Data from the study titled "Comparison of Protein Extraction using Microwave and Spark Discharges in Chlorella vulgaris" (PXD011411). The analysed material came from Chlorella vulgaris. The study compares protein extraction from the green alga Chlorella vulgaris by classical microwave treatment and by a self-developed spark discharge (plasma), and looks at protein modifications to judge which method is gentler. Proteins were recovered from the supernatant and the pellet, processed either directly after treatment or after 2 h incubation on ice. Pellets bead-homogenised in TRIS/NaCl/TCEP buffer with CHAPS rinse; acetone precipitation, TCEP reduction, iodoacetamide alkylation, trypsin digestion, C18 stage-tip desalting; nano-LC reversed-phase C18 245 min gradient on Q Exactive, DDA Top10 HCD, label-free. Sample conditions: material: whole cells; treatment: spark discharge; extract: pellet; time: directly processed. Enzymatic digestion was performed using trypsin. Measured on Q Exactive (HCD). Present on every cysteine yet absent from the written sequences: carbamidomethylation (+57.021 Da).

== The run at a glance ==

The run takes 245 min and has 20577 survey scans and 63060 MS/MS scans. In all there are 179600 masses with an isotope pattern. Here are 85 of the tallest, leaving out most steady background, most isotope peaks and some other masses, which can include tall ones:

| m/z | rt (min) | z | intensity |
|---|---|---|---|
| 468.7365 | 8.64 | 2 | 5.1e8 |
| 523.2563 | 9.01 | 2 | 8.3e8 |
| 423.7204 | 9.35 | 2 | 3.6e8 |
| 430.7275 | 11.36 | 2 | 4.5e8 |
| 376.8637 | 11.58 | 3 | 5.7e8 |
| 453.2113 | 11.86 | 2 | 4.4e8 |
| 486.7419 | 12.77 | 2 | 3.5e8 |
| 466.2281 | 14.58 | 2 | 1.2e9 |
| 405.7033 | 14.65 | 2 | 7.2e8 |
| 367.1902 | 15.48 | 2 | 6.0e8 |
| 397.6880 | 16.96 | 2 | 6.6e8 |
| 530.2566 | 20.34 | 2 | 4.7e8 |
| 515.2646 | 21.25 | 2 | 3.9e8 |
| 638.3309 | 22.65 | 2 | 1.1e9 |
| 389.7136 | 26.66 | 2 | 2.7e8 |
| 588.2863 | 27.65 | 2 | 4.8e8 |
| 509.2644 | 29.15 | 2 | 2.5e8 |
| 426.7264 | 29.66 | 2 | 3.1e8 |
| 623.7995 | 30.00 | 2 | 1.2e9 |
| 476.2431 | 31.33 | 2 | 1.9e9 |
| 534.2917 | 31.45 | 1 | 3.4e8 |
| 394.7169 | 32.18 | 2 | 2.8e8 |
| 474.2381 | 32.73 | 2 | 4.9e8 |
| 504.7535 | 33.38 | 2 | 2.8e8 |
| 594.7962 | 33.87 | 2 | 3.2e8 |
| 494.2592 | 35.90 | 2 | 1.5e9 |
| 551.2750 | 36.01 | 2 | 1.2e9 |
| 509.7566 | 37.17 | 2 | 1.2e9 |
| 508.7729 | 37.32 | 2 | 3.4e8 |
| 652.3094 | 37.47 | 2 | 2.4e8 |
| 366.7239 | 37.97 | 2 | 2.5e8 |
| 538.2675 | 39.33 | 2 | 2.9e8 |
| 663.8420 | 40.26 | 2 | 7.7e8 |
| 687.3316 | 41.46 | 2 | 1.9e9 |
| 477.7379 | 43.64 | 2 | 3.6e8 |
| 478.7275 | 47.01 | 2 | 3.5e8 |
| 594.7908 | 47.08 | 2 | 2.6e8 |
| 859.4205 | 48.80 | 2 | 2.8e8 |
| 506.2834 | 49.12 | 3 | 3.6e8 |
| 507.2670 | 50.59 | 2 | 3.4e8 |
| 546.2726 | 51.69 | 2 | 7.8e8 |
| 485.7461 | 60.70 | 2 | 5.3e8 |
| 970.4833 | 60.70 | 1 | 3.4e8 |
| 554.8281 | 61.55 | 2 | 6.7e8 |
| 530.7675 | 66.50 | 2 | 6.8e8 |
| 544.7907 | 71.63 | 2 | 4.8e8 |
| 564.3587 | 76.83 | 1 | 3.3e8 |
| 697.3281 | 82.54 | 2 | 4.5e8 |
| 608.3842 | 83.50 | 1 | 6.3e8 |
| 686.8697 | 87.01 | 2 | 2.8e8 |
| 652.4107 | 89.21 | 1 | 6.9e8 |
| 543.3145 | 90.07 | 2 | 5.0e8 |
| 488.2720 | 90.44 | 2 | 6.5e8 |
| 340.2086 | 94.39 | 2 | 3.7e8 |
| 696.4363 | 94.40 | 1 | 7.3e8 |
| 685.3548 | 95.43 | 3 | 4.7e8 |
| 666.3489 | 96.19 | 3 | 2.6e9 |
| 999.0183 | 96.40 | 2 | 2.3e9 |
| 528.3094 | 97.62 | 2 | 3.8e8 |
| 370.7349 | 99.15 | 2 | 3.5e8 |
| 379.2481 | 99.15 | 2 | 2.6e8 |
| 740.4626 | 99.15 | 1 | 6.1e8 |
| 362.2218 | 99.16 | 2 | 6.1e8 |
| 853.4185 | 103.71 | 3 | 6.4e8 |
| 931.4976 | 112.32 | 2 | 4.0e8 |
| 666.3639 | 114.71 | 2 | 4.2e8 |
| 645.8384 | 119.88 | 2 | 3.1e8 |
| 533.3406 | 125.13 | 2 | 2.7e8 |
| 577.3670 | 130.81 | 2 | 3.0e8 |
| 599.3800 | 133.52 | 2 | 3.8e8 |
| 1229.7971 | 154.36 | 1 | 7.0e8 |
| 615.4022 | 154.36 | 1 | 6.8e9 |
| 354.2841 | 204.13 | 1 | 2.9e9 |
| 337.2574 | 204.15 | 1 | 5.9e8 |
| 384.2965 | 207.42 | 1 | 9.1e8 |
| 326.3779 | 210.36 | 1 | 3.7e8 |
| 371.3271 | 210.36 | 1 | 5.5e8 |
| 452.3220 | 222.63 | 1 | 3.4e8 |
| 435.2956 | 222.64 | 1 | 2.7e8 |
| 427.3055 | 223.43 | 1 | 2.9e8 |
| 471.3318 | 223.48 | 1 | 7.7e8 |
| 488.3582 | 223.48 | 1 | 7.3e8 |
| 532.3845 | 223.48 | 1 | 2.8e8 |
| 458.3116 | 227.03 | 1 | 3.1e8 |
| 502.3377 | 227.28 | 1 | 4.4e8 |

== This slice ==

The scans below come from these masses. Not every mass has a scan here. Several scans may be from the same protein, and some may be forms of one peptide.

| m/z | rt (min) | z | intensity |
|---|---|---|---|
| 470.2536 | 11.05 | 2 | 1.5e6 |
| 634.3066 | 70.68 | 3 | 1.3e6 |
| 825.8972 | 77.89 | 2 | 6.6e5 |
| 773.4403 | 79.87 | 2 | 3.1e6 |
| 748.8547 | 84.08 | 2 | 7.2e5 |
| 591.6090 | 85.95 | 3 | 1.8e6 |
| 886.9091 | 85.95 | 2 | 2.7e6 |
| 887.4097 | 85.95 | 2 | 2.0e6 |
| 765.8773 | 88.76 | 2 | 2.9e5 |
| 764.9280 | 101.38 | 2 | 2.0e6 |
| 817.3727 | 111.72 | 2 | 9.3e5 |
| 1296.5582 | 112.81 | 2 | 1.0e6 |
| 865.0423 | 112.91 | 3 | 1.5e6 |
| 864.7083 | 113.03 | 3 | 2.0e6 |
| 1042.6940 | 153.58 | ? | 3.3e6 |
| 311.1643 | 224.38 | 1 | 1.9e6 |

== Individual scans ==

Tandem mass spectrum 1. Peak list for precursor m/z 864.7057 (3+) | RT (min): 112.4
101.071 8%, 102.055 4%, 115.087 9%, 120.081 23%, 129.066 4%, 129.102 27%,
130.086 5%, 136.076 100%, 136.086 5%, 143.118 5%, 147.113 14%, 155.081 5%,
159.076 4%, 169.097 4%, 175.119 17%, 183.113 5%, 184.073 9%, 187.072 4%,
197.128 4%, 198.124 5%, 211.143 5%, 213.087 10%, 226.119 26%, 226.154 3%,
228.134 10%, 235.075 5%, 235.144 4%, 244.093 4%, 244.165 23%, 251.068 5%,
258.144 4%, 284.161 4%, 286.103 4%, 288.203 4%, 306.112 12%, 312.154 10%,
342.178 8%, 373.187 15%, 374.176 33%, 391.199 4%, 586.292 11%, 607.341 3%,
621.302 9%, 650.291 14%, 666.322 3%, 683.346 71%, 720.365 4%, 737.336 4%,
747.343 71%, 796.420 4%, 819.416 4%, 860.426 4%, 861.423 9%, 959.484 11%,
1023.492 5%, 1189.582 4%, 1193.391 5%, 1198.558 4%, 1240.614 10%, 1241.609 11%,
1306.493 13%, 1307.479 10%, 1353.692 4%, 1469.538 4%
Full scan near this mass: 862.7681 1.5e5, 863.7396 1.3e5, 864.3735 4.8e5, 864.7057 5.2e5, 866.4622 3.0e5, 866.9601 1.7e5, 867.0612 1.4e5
Labelled peaks: Imm-E at 102.06 | Imm-Y at 136.08 | y1+ at 175.12 | b3-H2O+ at 286.10 | y7-CH4SO++ at 342.18 | y7++ at 374.18 | y6-CH4SO+ at 586.29 | y6+ at 650.29 | y7-CH4SO+ at 683.35 | y7+ at 747.34 | y8+ at 860.43 | y8+ 13C at 861.42 | y9+ at 1023.49 | b12+ at 1193.39 | b13+ at 1306.49 | b14+ at 1469.54
Rank 1: STDSAAADEDDDLYVYLPPGSSM[Oxidation]R with an M+1 precursor [0.65] or STDSAAADEDDDLYVYLPP[Oxidation]GSSMR with an M+1 precursor [0.20]
The peaks do not settle the modification site.
From: Uncharacterized protein (D9Q98_004674, A0A9D4YXR0)

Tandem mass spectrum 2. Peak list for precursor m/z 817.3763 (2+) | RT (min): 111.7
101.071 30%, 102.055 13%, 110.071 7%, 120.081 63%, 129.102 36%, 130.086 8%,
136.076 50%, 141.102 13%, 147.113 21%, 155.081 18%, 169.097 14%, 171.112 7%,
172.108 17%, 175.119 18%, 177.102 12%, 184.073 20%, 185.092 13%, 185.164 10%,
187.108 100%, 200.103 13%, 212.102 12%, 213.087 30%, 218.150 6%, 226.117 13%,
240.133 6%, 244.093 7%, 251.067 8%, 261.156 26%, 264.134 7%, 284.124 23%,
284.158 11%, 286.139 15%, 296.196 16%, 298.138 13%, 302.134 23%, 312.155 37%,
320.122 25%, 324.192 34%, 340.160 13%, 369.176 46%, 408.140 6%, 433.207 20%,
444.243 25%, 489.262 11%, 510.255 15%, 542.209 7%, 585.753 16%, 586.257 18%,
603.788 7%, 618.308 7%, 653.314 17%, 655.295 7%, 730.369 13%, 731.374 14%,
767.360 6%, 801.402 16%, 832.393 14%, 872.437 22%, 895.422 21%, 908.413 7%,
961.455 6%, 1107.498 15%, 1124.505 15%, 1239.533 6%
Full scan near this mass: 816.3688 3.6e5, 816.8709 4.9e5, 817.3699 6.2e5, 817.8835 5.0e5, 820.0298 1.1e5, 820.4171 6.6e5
Labelled peaks: Imm-Q at 101.07 | Imm-E at 102.06 | y1-H2O+ at 129.10 | y1-NH3+ at 130.09 | Imm-Y at 136.08 | y1+ at 147.11 | y2+ at 261.16 | int(VAD) at 286.14 | a3+ at 296.20 | b3+ at 324.19 | int(DYE) at 408.14 | y4+ at 489.26 | b5+ at 510.26 | y5+ at 618.31 | y7+ at 832.39 | y8+ at 961.46 | y9-NH3+ at 1107.50 | y9+ at 1124.51 | y10+ at 1239.53
Rank 1: [Gln->pyro-Glu]-QLVADYEDVEEVNK [0.90]
From: Trafficking protein particle complex subunit (D9Q98_004867, A0A9D4YWF8)

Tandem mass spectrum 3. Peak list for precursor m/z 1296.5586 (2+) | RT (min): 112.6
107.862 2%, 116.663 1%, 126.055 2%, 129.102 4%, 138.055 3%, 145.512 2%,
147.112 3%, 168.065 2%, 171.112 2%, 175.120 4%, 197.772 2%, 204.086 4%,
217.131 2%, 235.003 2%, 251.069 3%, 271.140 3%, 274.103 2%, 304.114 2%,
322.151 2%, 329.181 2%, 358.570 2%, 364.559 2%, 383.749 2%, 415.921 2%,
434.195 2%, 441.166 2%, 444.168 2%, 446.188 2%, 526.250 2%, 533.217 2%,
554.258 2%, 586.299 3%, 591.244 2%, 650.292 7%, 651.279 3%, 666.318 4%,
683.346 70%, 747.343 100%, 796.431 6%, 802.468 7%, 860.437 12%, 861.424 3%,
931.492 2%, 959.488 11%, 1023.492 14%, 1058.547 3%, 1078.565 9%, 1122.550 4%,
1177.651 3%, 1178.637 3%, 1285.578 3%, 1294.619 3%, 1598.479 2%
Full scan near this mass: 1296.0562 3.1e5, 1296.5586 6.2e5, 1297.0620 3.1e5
Labelled peaks: y1+ at 175.12 | int(DSA) at 274.10 | b3+ at 304.11 | y2+ at 322.15 | b5-H2O+ at 444.17 | b6+ at 533.22 | y6+ at 650.29 | y7-CH4SO+ at 683.35 | y7+ at 747.34 | y8-CH4SO+ at 796.43 | y8+ at 860.44 | y9-CH4SO+ at 959.49 | y9+ at 1023.49 | y10+ at 1122.55
Rank 1: STDSAAADEDDDLYVYLPPGSSM[Oxidation]R with an M+1 precursor [0.85] or another sequence or form [0.15]
From: Uncharacterized protein (D9Q98_004674, A0A9D4YXR0)

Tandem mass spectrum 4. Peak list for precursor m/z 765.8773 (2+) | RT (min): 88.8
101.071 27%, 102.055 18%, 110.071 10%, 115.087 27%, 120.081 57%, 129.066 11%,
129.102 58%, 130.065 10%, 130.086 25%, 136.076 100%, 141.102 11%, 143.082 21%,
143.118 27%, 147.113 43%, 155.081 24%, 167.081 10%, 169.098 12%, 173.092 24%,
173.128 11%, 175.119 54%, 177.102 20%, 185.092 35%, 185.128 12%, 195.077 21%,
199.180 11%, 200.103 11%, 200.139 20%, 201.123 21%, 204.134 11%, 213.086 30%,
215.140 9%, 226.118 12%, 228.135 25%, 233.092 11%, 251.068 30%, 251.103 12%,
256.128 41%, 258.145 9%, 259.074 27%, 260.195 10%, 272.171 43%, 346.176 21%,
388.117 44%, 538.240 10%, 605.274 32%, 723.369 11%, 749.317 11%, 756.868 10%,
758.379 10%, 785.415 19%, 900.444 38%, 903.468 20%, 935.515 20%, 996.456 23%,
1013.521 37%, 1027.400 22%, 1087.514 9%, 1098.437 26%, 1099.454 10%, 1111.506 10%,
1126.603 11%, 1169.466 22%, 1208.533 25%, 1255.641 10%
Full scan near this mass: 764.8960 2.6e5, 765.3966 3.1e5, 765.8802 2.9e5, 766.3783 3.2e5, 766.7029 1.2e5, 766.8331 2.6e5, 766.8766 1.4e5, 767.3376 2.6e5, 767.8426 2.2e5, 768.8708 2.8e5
Labelled peaks: a1+ at 101.07 | Imm-E at 102.06 | y1+ at 175.12 | b2-NH3+ at 259.07 | y2+ at 272.17 | b3-NH3+ at 388.12 | precursor-H2O++ at 756.87 | y7+ at 785.42 | y8+ at 900.44 | y9+ at 1013.52 | y10+ at 1126.60 | y11+ at 1255.64
Rank 1: QM[Oxidation]ELLDEALAEPR [0.99]
From: Glycerophosphocholine acyltransferase 1 (D9Q98_005013, A0A9D4TNA3)

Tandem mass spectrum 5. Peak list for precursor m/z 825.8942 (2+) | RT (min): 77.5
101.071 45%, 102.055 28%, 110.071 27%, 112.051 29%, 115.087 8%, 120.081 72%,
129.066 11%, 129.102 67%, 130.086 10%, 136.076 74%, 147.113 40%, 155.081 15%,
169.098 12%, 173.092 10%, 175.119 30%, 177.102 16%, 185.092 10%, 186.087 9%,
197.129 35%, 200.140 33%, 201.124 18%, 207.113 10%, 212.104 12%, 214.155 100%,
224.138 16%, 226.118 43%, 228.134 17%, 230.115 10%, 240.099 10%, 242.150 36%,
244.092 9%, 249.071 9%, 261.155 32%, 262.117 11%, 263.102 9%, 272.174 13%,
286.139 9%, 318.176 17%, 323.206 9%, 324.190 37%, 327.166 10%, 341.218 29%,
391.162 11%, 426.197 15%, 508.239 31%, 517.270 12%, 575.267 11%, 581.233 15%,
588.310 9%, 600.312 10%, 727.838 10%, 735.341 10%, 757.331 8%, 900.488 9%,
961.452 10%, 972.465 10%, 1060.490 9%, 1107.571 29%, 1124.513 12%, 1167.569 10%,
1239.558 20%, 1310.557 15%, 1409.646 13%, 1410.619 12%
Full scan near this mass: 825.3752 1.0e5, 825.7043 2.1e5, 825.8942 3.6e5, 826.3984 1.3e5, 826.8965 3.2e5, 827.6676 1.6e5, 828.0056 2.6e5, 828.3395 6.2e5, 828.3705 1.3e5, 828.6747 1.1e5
Against scan 2, the neutral mass is about 17.04 Da heavier. Shared peaks include scan 2's y1+, y2+, y8+ and y9+. Shifted by that mass: that scan's b3+ to 341.22.
Labelled peaks: a1+ at 101.07 | Imm-E at 102.06 | y1-H2O+ at 129.10 | y1-NH3+ at 130.09 | Imm-Y at 136.08 | y1+ at 147.11 | a2+ at 214.16 | b2-H2O+ at 224.14 | b2+ at 242.15 | y2+ at 261.16 | int(VAD) at 286.14 | b3-H2O+ at 323.21 | b3-NH3+ at 324.19 | b3+ at 341.22 | y8+ at 961.45 | y9+ at 1124.51 | y11+ at 1310.56 | y12+ at 1409.65
Rank 1: QLVADYEDVEEVNK [0.99]
From: Trafficking protein particle complex subunit (D9Q98_004867, A0A9D4YWF8)

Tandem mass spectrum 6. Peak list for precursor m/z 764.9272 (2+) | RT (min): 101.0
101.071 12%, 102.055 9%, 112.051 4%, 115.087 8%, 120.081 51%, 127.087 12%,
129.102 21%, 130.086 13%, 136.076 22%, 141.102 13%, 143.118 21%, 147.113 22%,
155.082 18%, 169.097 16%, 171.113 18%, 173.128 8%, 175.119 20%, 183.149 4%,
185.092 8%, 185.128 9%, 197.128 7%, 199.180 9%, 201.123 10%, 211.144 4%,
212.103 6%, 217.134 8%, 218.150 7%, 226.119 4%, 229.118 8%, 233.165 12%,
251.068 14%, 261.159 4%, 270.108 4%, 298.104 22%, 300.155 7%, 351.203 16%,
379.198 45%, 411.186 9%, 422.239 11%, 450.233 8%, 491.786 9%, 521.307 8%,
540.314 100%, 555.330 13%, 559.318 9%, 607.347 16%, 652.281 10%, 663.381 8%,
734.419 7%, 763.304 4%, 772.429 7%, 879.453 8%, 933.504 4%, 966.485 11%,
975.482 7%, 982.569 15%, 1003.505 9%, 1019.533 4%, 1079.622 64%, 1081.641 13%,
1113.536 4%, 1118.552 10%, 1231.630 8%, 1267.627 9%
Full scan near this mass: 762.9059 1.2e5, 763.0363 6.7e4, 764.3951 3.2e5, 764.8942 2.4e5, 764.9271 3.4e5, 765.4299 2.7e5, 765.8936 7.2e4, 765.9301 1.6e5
Labelled peaks: Imm-Q at 101.07 | y1-H2O+ at 129.10 | y1-NH3+ at 130.09 | y1+ at 147.11 | y2-NH3+ at 201.12 | y2+ at 218.15 | a4+ at 351.20 | b4+ at 379.20 | a5+ at 422.24 | b5+ at 450.23 | y10++ at 491.79 | int(PPLNV) at 521.31 | y11++ at 540.31 | y6+ at 559.32 | y8+ at 772.43 | y10+ at 982.57 | y11+ at 1079.62
Rank 1: [Gln->pyro-Glu]-QGLPAPPLNVAAAQAK [0.90]
From: Uncharacterized protein (D9Q98_004674, A0A9D4YXR0)
Probable co-eluting peptide: FLGPFSGNTPSYLK [z=2] - b2+ at 261.16 | y5+ at 607.35 | y8+ at 879.45 | y9+ at 966.49 | y12+ at 1267.63

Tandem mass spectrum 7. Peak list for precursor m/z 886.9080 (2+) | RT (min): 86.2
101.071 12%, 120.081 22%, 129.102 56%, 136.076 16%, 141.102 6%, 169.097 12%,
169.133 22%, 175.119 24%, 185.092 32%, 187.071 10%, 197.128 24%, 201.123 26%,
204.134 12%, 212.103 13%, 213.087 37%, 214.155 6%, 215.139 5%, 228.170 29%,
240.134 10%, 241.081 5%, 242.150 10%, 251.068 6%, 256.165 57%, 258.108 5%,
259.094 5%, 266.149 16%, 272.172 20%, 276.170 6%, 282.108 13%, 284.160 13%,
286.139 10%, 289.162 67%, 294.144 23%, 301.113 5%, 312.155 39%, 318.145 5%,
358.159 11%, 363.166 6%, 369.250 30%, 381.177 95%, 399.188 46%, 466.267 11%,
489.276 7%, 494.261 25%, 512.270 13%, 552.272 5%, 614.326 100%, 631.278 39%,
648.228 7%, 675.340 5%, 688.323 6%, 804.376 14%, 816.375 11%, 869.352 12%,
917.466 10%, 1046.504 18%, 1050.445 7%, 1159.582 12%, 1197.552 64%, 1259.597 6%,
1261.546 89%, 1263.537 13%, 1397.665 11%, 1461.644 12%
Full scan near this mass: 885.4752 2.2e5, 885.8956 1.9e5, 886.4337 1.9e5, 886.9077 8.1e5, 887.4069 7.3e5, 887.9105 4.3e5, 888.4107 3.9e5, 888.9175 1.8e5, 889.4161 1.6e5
Labelled peaks: int(PV-CO) at 169.13 | y1+ at 175.12 | a2+ at 185.09 | int(PV) at 197.13 | int(SL) at 201.12 | int(PN) at 212.10 | b2+ at 213.09 | a3+ at 284.16 | y2+ at 289.16 | b3-H2O+ at 294.14 | b3+ at 312.16 | b4-H2O+ at 381.18 | b4+ at 399.19 | b5-H2O+ at 494.26 | b5+ at 512.27 | y5+ at 614.33 | y11++ at 631.28 | int(PNSM[Oxidation]SD) at 648.23 | y7+ at 816.38 | y9+ at 1050.45 | y11-CH4SO+ at 1197.55 | y11+ at 1261.55 | y13-CH4SO+ at 1397.67
Rank 1: DPVSLPNSM[Oxidation]SDPLDNR [0.99]
From: Uncharacterized protein (D9Q98_004674, A0A9D4YXR0)

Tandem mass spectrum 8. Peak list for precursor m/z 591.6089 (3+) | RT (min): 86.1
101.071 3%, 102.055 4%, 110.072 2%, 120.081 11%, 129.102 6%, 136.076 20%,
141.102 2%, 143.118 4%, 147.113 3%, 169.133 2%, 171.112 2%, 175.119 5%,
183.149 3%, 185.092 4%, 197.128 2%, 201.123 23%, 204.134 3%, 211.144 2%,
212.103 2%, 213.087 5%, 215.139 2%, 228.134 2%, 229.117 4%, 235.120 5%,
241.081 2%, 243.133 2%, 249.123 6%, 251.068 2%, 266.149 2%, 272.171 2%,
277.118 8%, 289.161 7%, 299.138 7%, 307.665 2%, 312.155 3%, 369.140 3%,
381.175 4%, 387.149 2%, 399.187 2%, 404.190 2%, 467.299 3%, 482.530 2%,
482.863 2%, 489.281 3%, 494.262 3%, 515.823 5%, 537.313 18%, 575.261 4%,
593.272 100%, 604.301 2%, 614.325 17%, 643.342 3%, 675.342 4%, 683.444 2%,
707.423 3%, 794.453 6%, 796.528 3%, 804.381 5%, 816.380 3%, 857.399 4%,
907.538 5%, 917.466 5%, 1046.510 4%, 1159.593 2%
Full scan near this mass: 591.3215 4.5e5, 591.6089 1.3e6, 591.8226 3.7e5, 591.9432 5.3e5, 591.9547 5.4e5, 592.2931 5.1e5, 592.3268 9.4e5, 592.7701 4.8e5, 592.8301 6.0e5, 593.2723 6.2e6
The same neutral mass as scan 7, at another charge and at about the same time. Shared peaks include scan 7's b2+, b3+, b4+, y1+, y2+, y5+ and y7+.
Labelled peaks: y1+ at 175.12 | a2+ at 185.09 | b2+ at 213.09 | y2+ at 289.16 | y5++ at 307.67 | b3+ at 312.16 | b4-H2O+ at 381.18 | b4+ at 399.19 | y3+ at 404.19 | b5-H2O+ at 494.26 | y5+ at 614.33 | y7+ at 816.38
Rank 1: DPVSLPNSM[Oxidation]SDPLDNR [0.90]
From: Uncharacterized protein (D9Q98_004674, A0A9D4YXR0)

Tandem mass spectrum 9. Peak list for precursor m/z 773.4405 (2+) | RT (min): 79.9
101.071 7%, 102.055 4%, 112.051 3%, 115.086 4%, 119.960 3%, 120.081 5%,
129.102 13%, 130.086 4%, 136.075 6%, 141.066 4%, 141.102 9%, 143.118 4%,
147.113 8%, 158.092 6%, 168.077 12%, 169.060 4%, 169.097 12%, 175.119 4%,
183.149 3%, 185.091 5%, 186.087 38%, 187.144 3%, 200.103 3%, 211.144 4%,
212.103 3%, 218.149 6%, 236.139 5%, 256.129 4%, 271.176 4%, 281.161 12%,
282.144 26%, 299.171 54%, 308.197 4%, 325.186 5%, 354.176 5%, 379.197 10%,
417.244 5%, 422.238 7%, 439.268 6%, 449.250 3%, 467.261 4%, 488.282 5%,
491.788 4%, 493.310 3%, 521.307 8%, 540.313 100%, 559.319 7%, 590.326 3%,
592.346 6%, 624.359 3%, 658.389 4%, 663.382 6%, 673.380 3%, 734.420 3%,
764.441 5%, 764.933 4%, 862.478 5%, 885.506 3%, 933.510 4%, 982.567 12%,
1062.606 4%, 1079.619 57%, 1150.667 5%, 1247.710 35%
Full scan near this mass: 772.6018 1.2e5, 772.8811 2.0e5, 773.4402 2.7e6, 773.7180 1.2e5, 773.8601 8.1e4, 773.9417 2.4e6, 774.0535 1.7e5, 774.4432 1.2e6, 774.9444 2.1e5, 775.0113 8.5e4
Against scan 6, this peptide measures about 17.03 Da heavier. Recurring here: that scan's y1+, y2+, y6+, y10+, y10++, y11+ and y11++. Shifted by that mass: that scan's b5+ to 467.26.
Labelled peaks: a1+ at 101.07 | y1-H2O+ at 129.10 | y1-NH3+ at 130.09 | int(PA-CO) at 141.10 | y1+ at 147.11 | a2+ at 158.09 | b2-H2O+ at 168.08 | b2-NH3+ at 169.06 | int(PA) at 169.10 | int(LP-CO) at 183.15 | b2+ at 186.09 | int(AQ) at 200.10 | int(LP) at 211.14 | y2+ at 218.15 | a3+ at 271.18 | b3-H2O+ at 281.16 | b3-NH3+ at 282.14 | b3+ at 299.17 | int(PPL) at 308.20 | int(PLN) at 325.19 | b4-NH3+ at 379.20 | y4+ at 417.24 | int(PPLN) at 422.24 | a5+ at 439.27 | b5-H2O+ at 449.25 | b5+ at 467.26 | y5+ at 488.28 | y10++ at 491.79 | int(PPLNV) at 521.31 | y11++ at 540.31 | y6+ at 559.32 | int(PAPPLN) at 590.33 | int(PPLNVA) at 592.35 | y13++ at 624.36 | y7+ at 658.39 | precursor-H2O++ at 764.44 | precursor-NH3++ at 764.93 | y9+ at 885.51 | y10+ at 982.57 | y11+ at 1079.62 | y12+ at 1150.67 | y13+ at 1247.71
Rank 1: QGLPAPPLNVAAAQAK [0.99]
From: Uncharacterized protein (D9Q98_004674, A0A9D4YXR0)

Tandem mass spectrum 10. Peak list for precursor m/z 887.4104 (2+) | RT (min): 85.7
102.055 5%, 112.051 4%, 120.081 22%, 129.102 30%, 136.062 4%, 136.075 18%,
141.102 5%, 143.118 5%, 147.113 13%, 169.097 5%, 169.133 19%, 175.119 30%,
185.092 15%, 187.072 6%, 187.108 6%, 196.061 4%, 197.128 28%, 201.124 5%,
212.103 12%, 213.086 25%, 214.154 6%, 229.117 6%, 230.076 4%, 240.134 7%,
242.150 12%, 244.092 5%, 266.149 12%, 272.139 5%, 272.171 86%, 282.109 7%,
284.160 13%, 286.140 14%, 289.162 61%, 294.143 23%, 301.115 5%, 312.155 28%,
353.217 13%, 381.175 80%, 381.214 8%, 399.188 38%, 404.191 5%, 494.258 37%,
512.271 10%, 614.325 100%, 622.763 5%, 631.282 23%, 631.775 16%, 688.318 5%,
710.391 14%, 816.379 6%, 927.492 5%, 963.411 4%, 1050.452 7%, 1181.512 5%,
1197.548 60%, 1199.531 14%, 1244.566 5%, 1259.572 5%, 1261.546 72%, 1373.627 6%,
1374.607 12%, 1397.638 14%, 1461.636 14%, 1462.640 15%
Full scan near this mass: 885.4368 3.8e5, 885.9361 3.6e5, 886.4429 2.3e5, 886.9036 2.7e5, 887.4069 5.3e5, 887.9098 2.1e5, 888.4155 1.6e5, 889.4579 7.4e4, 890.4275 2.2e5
Labelled peaks: int(VS-H2O) at 169.10 | int(PV-CO) at 169.13 | y1+ at 175.12 | a2+ at 185.09 | int(VS) at 187.11 | int(PV) at 197.13 | int(SL) at 201.12 | int(PN) at 212.10 | b2+ at 213.09 | int(LD) at 229.12 | int(DN) at 230.08 | y2-NH3+ at 272.14 | a3+ at 284.16 | y2+ at 289.16 | b3-H2O+ at 294.14 | b3+ at 312.16 | b4-H2O+ at 381.18 | b4+ at 399.19 | y3+ at 404.19 | b5-H2O+ at 494.26 | b5+ at 512.27 | y5+ at 614.33 | y11-NH3++ at 622.76 | y11++ at 631.28 | y7+ at 816.38 | y8+ at 963.41 | y9+ at 1050.45 | y11-CH4SO+ at 1197.55 | y11+ at 1261.55
Rank 1: DPVSLPNSM[Oxidation]SDPLDNR with an M+1 precursor [0.99]
From: Uncharacterized protein (D9Q98_004674, A0A9D4YXR0)

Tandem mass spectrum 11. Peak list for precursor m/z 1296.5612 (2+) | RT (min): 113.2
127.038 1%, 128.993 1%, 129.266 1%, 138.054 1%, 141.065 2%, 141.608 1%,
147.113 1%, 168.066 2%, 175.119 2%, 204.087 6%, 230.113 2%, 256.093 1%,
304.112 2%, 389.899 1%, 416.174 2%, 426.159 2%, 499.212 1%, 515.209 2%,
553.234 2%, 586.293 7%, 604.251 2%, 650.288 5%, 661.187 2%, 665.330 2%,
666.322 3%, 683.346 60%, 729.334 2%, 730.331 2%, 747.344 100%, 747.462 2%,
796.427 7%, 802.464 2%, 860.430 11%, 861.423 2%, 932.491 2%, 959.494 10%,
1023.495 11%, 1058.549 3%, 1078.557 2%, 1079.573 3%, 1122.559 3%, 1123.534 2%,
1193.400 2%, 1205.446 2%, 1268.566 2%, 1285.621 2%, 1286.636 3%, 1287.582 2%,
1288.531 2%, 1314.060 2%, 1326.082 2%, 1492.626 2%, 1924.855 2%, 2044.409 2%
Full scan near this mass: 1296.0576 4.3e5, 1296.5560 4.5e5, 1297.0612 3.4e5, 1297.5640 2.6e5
Labelled peaks: y1+ at 175.12 | int(SAA) at 230.11 | b3+ at 304.11 | b6-H2O+ at 515.21 | y5+ at 553.23 | y6-CH4SO+ at 586.29 | b7+ at 604.25 | y6+ at 650.29 | y7-CH4SO+ at 683.35 | y7-H2O+ at 729.33 | y7-NH3+ at 730.33 | y7+ at 747.34 | y8-CH4SO+ at 796.43 | y8+ at 860.43 | y9-CH4SO+ at 959.49 | y9+ at 1023.50 | y10+ at 1122.56 | b12+ at 1193.40 | y11+ at 1285.62
Rank 1: STDSAAADEDDDLYVYLPPGSSM[Oxidation]R with an M+1 precursor [0.85] or another sequence or form [0.15]
From: Uncharacterized protein (D9Q98_004674, A0A9D4YXR0)

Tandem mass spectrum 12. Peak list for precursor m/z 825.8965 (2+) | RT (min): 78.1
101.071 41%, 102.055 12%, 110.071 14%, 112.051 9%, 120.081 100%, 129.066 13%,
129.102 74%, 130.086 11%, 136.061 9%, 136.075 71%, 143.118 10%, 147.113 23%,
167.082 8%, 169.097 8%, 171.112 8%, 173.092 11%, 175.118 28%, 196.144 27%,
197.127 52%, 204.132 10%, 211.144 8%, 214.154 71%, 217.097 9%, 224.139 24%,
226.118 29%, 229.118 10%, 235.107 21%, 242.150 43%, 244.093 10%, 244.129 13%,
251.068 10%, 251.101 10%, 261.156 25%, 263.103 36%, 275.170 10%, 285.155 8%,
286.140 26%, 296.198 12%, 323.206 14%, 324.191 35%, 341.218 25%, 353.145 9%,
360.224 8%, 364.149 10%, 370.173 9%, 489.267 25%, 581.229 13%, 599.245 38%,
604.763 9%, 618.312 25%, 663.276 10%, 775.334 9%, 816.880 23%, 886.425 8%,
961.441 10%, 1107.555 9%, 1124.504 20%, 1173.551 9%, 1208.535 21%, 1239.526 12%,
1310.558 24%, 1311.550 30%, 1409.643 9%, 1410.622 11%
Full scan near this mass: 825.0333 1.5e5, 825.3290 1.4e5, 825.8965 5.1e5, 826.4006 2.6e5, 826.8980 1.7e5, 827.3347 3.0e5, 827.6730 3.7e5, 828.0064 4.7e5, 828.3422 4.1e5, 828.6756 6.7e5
Same precursor as scan 5. The peaks in common include scan 5's b2+, b3+, y1+, y2+, y8+, y9+ and y12+.
Labelled peaks: a1+ at 101.07 | Imm-E at 102.06 | y1-H2O+ at 129.10 | y1-NH3+ at 130.09 | Imm-Y at 136.08 | int(VA-CO) at 143.12 | y1+ at 147.11 | int(VA) at 171.11 | a2+ at 214.15 | b2-H2O+ at 224.14 | int(VE) at 229.12 | b2+ at 242.15 | y2-NH3+ at 244.13 | y2+ at 261.16 | int(VAD) at 286.14 | b3-H2O+ at 323.21 | b3-NH3+ at 324.19 | b3+ at 341.22 | y3+ at 360.22 | y4+ at 489.27 | y5+ at 618.31 | y8+ at 961.44 | y9+ at 1124.50 | y10+ at 1239.53 | y12+ at 1409.64
Rank 1: QLVADYEDVEEVNK [0.99]
From: Trafficking protein particle complex subunit (D9Q98_004867, A0A9D4YWF8)

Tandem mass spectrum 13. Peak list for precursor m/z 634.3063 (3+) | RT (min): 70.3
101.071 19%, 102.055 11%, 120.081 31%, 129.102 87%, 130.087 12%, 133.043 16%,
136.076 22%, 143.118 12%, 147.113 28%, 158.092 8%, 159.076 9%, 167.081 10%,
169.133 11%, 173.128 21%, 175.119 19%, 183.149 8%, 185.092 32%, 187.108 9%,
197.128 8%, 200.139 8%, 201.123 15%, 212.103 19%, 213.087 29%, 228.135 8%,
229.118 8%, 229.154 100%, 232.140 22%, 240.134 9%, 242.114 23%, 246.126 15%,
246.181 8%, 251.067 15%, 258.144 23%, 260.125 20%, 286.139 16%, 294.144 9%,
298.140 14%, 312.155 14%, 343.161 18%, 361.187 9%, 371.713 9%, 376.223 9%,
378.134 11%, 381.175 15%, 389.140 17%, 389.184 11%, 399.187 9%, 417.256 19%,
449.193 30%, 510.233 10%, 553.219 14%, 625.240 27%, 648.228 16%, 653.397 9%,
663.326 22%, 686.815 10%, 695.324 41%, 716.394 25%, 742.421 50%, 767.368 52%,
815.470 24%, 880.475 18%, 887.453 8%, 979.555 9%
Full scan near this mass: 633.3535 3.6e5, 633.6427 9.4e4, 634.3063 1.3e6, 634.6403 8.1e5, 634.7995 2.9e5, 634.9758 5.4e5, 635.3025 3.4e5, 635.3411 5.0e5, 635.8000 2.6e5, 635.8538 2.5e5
Against scan 8, the neutral mass is about 128.09 Da heavier. Shared peaks include scan 8's b2+, b3+ and b4+. Moved by the same mass, divided by the ion's charge: that scan's y2+ to 417.26 (y3+ here), y5+ to 742.42 (y6+ here), y5++ to 371.71 (y6++ here).
Labelled peaks: y1-H2O+ at 129.10 | y1-NH3+ at 130.09 | y1+ at 147.11 | a2+ at 185.09 | b2+ at 213.09 | b3-H2O+ at 294.14 | b3+ at 312.16 | int(LDN) at 343.16 | y6++ at 371.71 | b4-H2O+ at 381.18 | b4+ at 399.19 | y3+ at 417.26 | int(PNSM[Oxidation]SD) at 648.23 | y12-CH4SO++ at 663.33 | y12-NH3++ at 686.82 | y12++ at 695.32 | y6+ at 742.42
Rank 1: DPVSLPNSM[Oxidation]SDPLDNRK [0.90]
From: Uncharacterized protein (D9Q98_004674, A0A9D4YXR0)

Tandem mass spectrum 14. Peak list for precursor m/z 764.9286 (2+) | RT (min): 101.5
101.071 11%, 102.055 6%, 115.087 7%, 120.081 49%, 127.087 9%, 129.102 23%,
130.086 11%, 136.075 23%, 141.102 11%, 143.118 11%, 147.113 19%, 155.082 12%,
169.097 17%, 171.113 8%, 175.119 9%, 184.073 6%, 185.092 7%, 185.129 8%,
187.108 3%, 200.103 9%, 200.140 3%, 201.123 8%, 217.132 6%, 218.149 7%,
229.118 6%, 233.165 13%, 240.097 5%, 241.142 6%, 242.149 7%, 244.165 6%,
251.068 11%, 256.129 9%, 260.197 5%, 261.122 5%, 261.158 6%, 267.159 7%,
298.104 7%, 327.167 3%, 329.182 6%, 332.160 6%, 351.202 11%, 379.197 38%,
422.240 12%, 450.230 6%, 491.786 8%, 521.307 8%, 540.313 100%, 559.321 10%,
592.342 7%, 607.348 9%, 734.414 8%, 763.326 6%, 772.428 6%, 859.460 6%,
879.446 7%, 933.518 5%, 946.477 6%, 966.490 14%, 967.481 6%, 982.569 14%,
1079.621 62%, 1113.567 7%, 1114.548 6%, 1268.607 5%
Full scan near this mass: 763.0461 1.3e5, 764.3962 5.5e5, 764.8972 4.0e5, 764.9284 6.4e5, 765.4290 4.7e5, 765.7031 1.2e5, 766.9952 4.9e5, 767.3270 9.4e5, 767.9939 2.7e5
The same precursor as scan 6. Shared peaks include that scan's y1+, y2+, y6+, y8+, y10+, y10++, y11+ and y11++.
Labelled peaks: Imm-Q at 101.07 | y1-H2O+ at 129.10 | y1-NH3+ at 130.09 | y1+ at 147.11 | y2-H2O+ at 200.14 | y2-NH3+ at 201.12 | y2+ at 218.15 | int(VAA) at 242.15 | y3-NH3+ at 329.18 | a4+ at 351.20 | b4+ at 379.20 | a5+ at 422.24 | b5+ at 450.23 | y10++ at 491.79 | int(PPLNV) at 521.31 | y11++ at 540.31 | y6+ at 559.32 | int(PPLNVA) at 592.34 | y8+ at 772.43 | y10+ at 982.57 | y11+ at 1079.62
Rank 1: [Gln->pyro-Glu]-QGLPAPPLNVAAAQAK [0.90]
From: Uncharacterized protein (D9Q98_004674, A0A9D4YXR0)

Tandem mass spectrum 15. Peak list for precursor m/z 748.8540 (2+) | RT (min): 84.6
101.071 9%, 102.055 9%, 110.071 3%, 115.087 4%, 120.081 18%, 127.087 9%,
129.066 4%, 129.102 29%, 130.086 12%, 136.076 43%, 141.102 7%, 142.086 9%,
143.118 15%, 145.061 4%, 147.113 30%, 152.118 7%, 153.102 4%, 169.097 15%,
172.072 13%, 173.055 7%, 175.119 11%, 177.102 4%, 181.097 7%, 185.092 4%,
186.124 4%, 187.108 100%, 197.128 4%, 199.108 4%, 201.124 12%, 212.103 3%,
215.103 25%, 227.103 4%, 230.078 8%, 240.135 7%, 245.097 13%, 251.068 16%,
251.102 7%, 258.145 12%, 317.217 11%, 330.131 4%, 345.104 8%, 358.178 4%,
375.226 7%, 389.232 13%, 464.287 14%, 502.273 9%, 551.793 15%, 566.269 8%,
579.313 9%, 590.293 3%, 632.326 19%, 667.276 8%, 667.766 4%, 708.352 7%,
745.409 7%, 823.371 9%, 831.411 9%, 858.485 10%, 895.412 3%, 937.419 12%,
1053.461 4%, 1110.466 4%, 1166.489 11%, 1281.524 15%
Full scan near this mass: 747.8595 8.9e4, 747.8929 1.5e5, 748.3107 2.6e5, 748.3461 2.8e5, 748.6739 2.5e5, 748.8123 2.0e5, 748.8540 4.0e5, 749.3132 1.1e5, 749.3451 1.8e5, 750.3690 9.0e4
Labelled peaks: Imm-E at 102.06 | y1-H2O+ at 129.10 | y1-NH3+ at 130.09 | Imm-Y at 136.08 | y1+ at 147.11 | a2+ at 251.10 | y2-H2O+ at 258.15 | int(PM[Oxidation]L) at 358.18 | y3+ at 375.23 | y10++ at 551.79 | y6+ at 632.33 | y7+ at 745.41 | y8+ at 858.49
Rank 1: YDDPM[Oxidation]LLAADVEK with an M+1 precursor [0.98]
From: Uncharacterized protein (D9Q98_000706, A0A9D4TZT9)

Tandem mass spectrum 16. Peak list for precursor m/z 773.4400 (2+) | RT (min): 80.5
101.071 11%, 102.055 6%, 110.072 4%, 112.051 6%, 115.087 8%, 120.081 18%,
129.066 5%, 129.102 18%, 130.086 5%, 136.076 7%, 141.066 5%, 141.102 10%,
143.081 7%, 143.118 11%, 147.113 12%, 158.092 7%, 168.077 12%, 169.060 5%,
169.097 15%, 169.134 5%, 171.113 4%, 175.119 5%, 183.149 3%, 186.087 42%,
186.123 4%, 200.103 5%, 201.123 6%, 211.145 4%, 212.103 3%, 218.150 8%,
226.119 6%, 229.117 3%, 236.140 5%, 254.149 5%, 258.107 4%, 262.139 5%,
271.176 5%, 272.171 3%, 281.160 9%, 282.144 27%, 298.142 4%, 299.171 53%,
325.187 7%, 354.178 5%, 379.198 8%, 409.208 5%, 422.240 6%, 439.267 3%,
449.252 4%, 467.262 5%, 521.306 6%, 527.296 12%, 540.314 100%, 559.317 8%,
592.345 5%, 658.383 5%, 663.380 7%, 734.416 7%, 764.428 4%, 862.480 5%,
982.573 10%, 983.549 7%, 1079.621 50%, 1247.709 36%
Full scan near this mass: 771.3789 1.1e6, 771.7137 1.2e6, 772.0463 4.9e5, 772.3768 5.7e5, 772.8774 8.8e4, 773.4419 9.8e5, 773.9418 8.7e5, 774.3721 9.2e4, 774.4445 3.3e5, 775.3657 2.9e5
The same precursor as scan 9. The peaks in common include that scan's y1+, y2+, y6+, y7+, y10+, y11+, y11++ and y13+.
Labelled peaks: a1+ at 101.07 | int(AA-CO) at 115.09 | y1-H2O+ at 129.10 | y1-NH3+ at 130.09 | int(PA-CO) at 141.10 | int(AA) at 143.08 | int(GL-CO) at 143.12 | y1+ at 147.11 | a2+ at 158.09 | b2-H2O+ at 168.08 | b2-NH3+ at 169.06 | int(PA) at 169.10 | int(GL) at 171.11 | int(LP-CO) at 183.15 | b2+ at 186.09 | int(AQ) at 200.10 | y2-NH3+ at 201.12 | int(LP) at 211.15 | y2+ at 218.15 | a3+ at 271.18 | b3-H2O+ at 281.16 | b3-NH3+ at 282.14 | b3+ at 299.17 | int(PLN) at 325.19 | b4-NH3+ at 379.20 | int(PPLN) at 422.24 | a5+ at 439.27 | b5-H2O+ at 449.25 | b5+ at 467.26 | int(PPLNV) at 521.31 | y11++ at 540.31 | y6+ at 559.32 | int(PPLNVA) at 592.35 | y7+ at 658.38 | precursor-H2O++ at 764.43 | y10+ at 982.57 | y11+ at 1079.62 | y13+ at 1247.71
Rank 1: QGLPAPPLNVAAAQAK [0.99]
From: Uncharacterized protein (D9Q98_004674, A0A9D4YXR0)

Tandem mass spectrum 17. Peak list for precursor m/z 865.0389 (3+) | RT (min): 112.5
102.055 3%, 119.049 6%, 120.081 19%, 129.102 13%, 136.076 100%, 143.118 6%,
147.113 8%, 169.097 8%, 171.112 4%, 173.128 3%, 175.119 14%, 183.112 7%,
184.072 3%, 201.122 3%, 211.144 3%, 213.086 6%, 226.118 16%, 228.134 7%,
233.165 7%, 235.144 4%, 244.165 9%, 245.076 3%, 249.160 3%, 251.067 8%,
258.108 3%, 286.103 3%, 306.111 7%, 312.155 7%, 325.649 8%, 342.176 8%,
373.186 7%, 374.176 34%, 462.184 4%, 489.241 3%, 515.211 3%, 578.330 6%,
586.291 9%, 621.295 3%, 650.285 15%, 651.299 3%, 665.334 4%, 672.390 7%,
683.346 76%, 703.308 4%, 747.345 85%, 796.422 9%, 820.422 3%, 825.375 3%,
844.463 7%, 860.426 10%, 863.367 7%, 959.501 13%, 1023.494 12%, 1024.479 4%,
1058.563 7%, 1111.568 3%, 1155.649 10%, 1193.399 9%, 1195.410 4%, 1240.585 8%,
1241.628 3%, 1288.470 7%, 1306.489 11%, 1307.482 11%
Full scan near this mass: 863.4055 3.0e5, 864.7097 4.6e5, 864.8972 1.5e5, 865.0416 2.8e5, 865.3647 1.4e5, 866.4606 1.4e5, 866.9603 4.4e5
Labelled peaks: Imm-E at 102.06 | Imm-Y at 136.08 | y1+ at 175.12 | int(LP) at 211.14 | int(DE) at 245.08 | int(AAD) at 258.11 | b3-H2O+ at 286.10 | y6++ at 325.65 | y7-CH4SO++ at 342.18 | y7++ at 374.18 | b5+ at 462.18 | y5-CH4SO+ at 489.24 | b6-H2O+ at 515.21 | y6-CH4SO+ at 586.29 | y6+ at 650.29 | y7-CH4SO+ at 683.35 | y7+ at 747.35 | y8+ at 860.43 | y9+ at 1023.49 | y10-CH4SO+ at 1058.56 | b12+ at 1193.40 | b13-H2O+ at 1288.47 | b13+ at 1306.49 | b13+ 13C at 1307.48
Rank 1: STDSAAADEDDDLYVYLPPGSSM[Oxidation]R with an M+2 precursor [0.65] or STDSAAADEDDDLYVYLPP[Oxidation]GSSMR with an M+2 precursor [0.20]
The peaks do not settle the modification site.
From: Uncharacterized protein (D9Q98_004674, A0A9D4YXR0)

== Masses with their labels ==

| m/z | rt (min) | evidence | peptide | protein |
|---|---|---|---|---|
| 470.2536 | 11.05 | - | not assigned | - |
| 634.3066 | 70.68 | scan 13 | DPVSLPNSM[Oxidation]SDPLDNRK | Uncharacterized protein (A0A9D4YXR0) |
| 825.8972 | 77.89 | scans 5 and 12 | QLVADYEDVEEVNK | Trafficking protein particle complex subunit (A0A9D4YWF8) |
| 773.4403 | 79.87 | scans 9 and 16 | QGLPAPPLNVAAAQAK | Uncharacterized protein (A0A9D4YXR0) |
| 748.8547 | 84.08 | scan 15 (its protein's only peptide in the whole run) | YDDPM[Oxidation]LLAADVEK with an M+1 precursor | Uncharacterized protein (A0A9D4TZT9) (rests on one peptide) |
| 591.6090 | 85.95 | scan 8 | DPVSLPNSM[Oxidation]SDPLDNR | Uncharacterized protein (A0A9D4YXR0) |
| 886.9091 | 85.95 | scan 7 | DPVSLPNSM[Oxidation]SDPLDNR | Uncharacterized protein (A0A9D4YXR0) |
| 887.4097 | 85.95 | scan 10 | DPVSLPNSM[Oxidation]SDPLDNR with an M+1 precursor | Uncharacterized protein (A0A9D4YXR0) |
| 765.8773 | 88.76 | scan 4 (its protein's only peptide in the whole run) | QM[Oxidation]ELLDEALAEPR | Glycerophosphocholine acyltransferase 1 (A0A9D4TNA3) (rests on one peptide) |
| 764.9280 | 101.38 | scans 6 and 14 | [Gln->pyro-Glu]-QGLPAPPLNVAAAQAK | Uncharacterized protein (A0A9D4YXR0) |
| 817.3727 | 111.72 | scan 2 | [Gln->pyro-Glu]-QLVADYEDVEEVNK | Trafficking protein particle complex subunit (A0A9D4YWF8) |
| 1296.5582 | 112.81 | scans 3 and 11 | STDSAAADEDDDLYVYLPPGSSM[Oxidation]R with an M+1 precursor | Uncharacterized protein (A0A9D4YXR0) |
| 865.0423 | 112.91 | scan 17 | STDSAAADEDDDLYVYLPPGSSM[Oxidation]R with an M+2 precursor (site uncertain) | Uncharacterized protein (A0A9D4YXR0) |
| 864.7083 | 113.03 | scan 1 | STDSAAADEDDDLYVYLPPGSSM[Oxidation]R with an M+1 precursor (site uncertain) | Uncharacterized protein (A0A9D4YXR0) |
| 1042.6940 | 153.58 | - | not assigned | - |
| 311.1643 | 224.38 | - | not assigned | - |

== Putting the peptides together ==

- Scans 1, 3, 6, 7, 8, 9, 10, 11, 13, 14, 16 and 17: 4 peptides of Uncharacterized protein (D9Q98_004674, A0A9D4YXR0). These scans cover residues 88-103 and 114-154 of its 167 residues.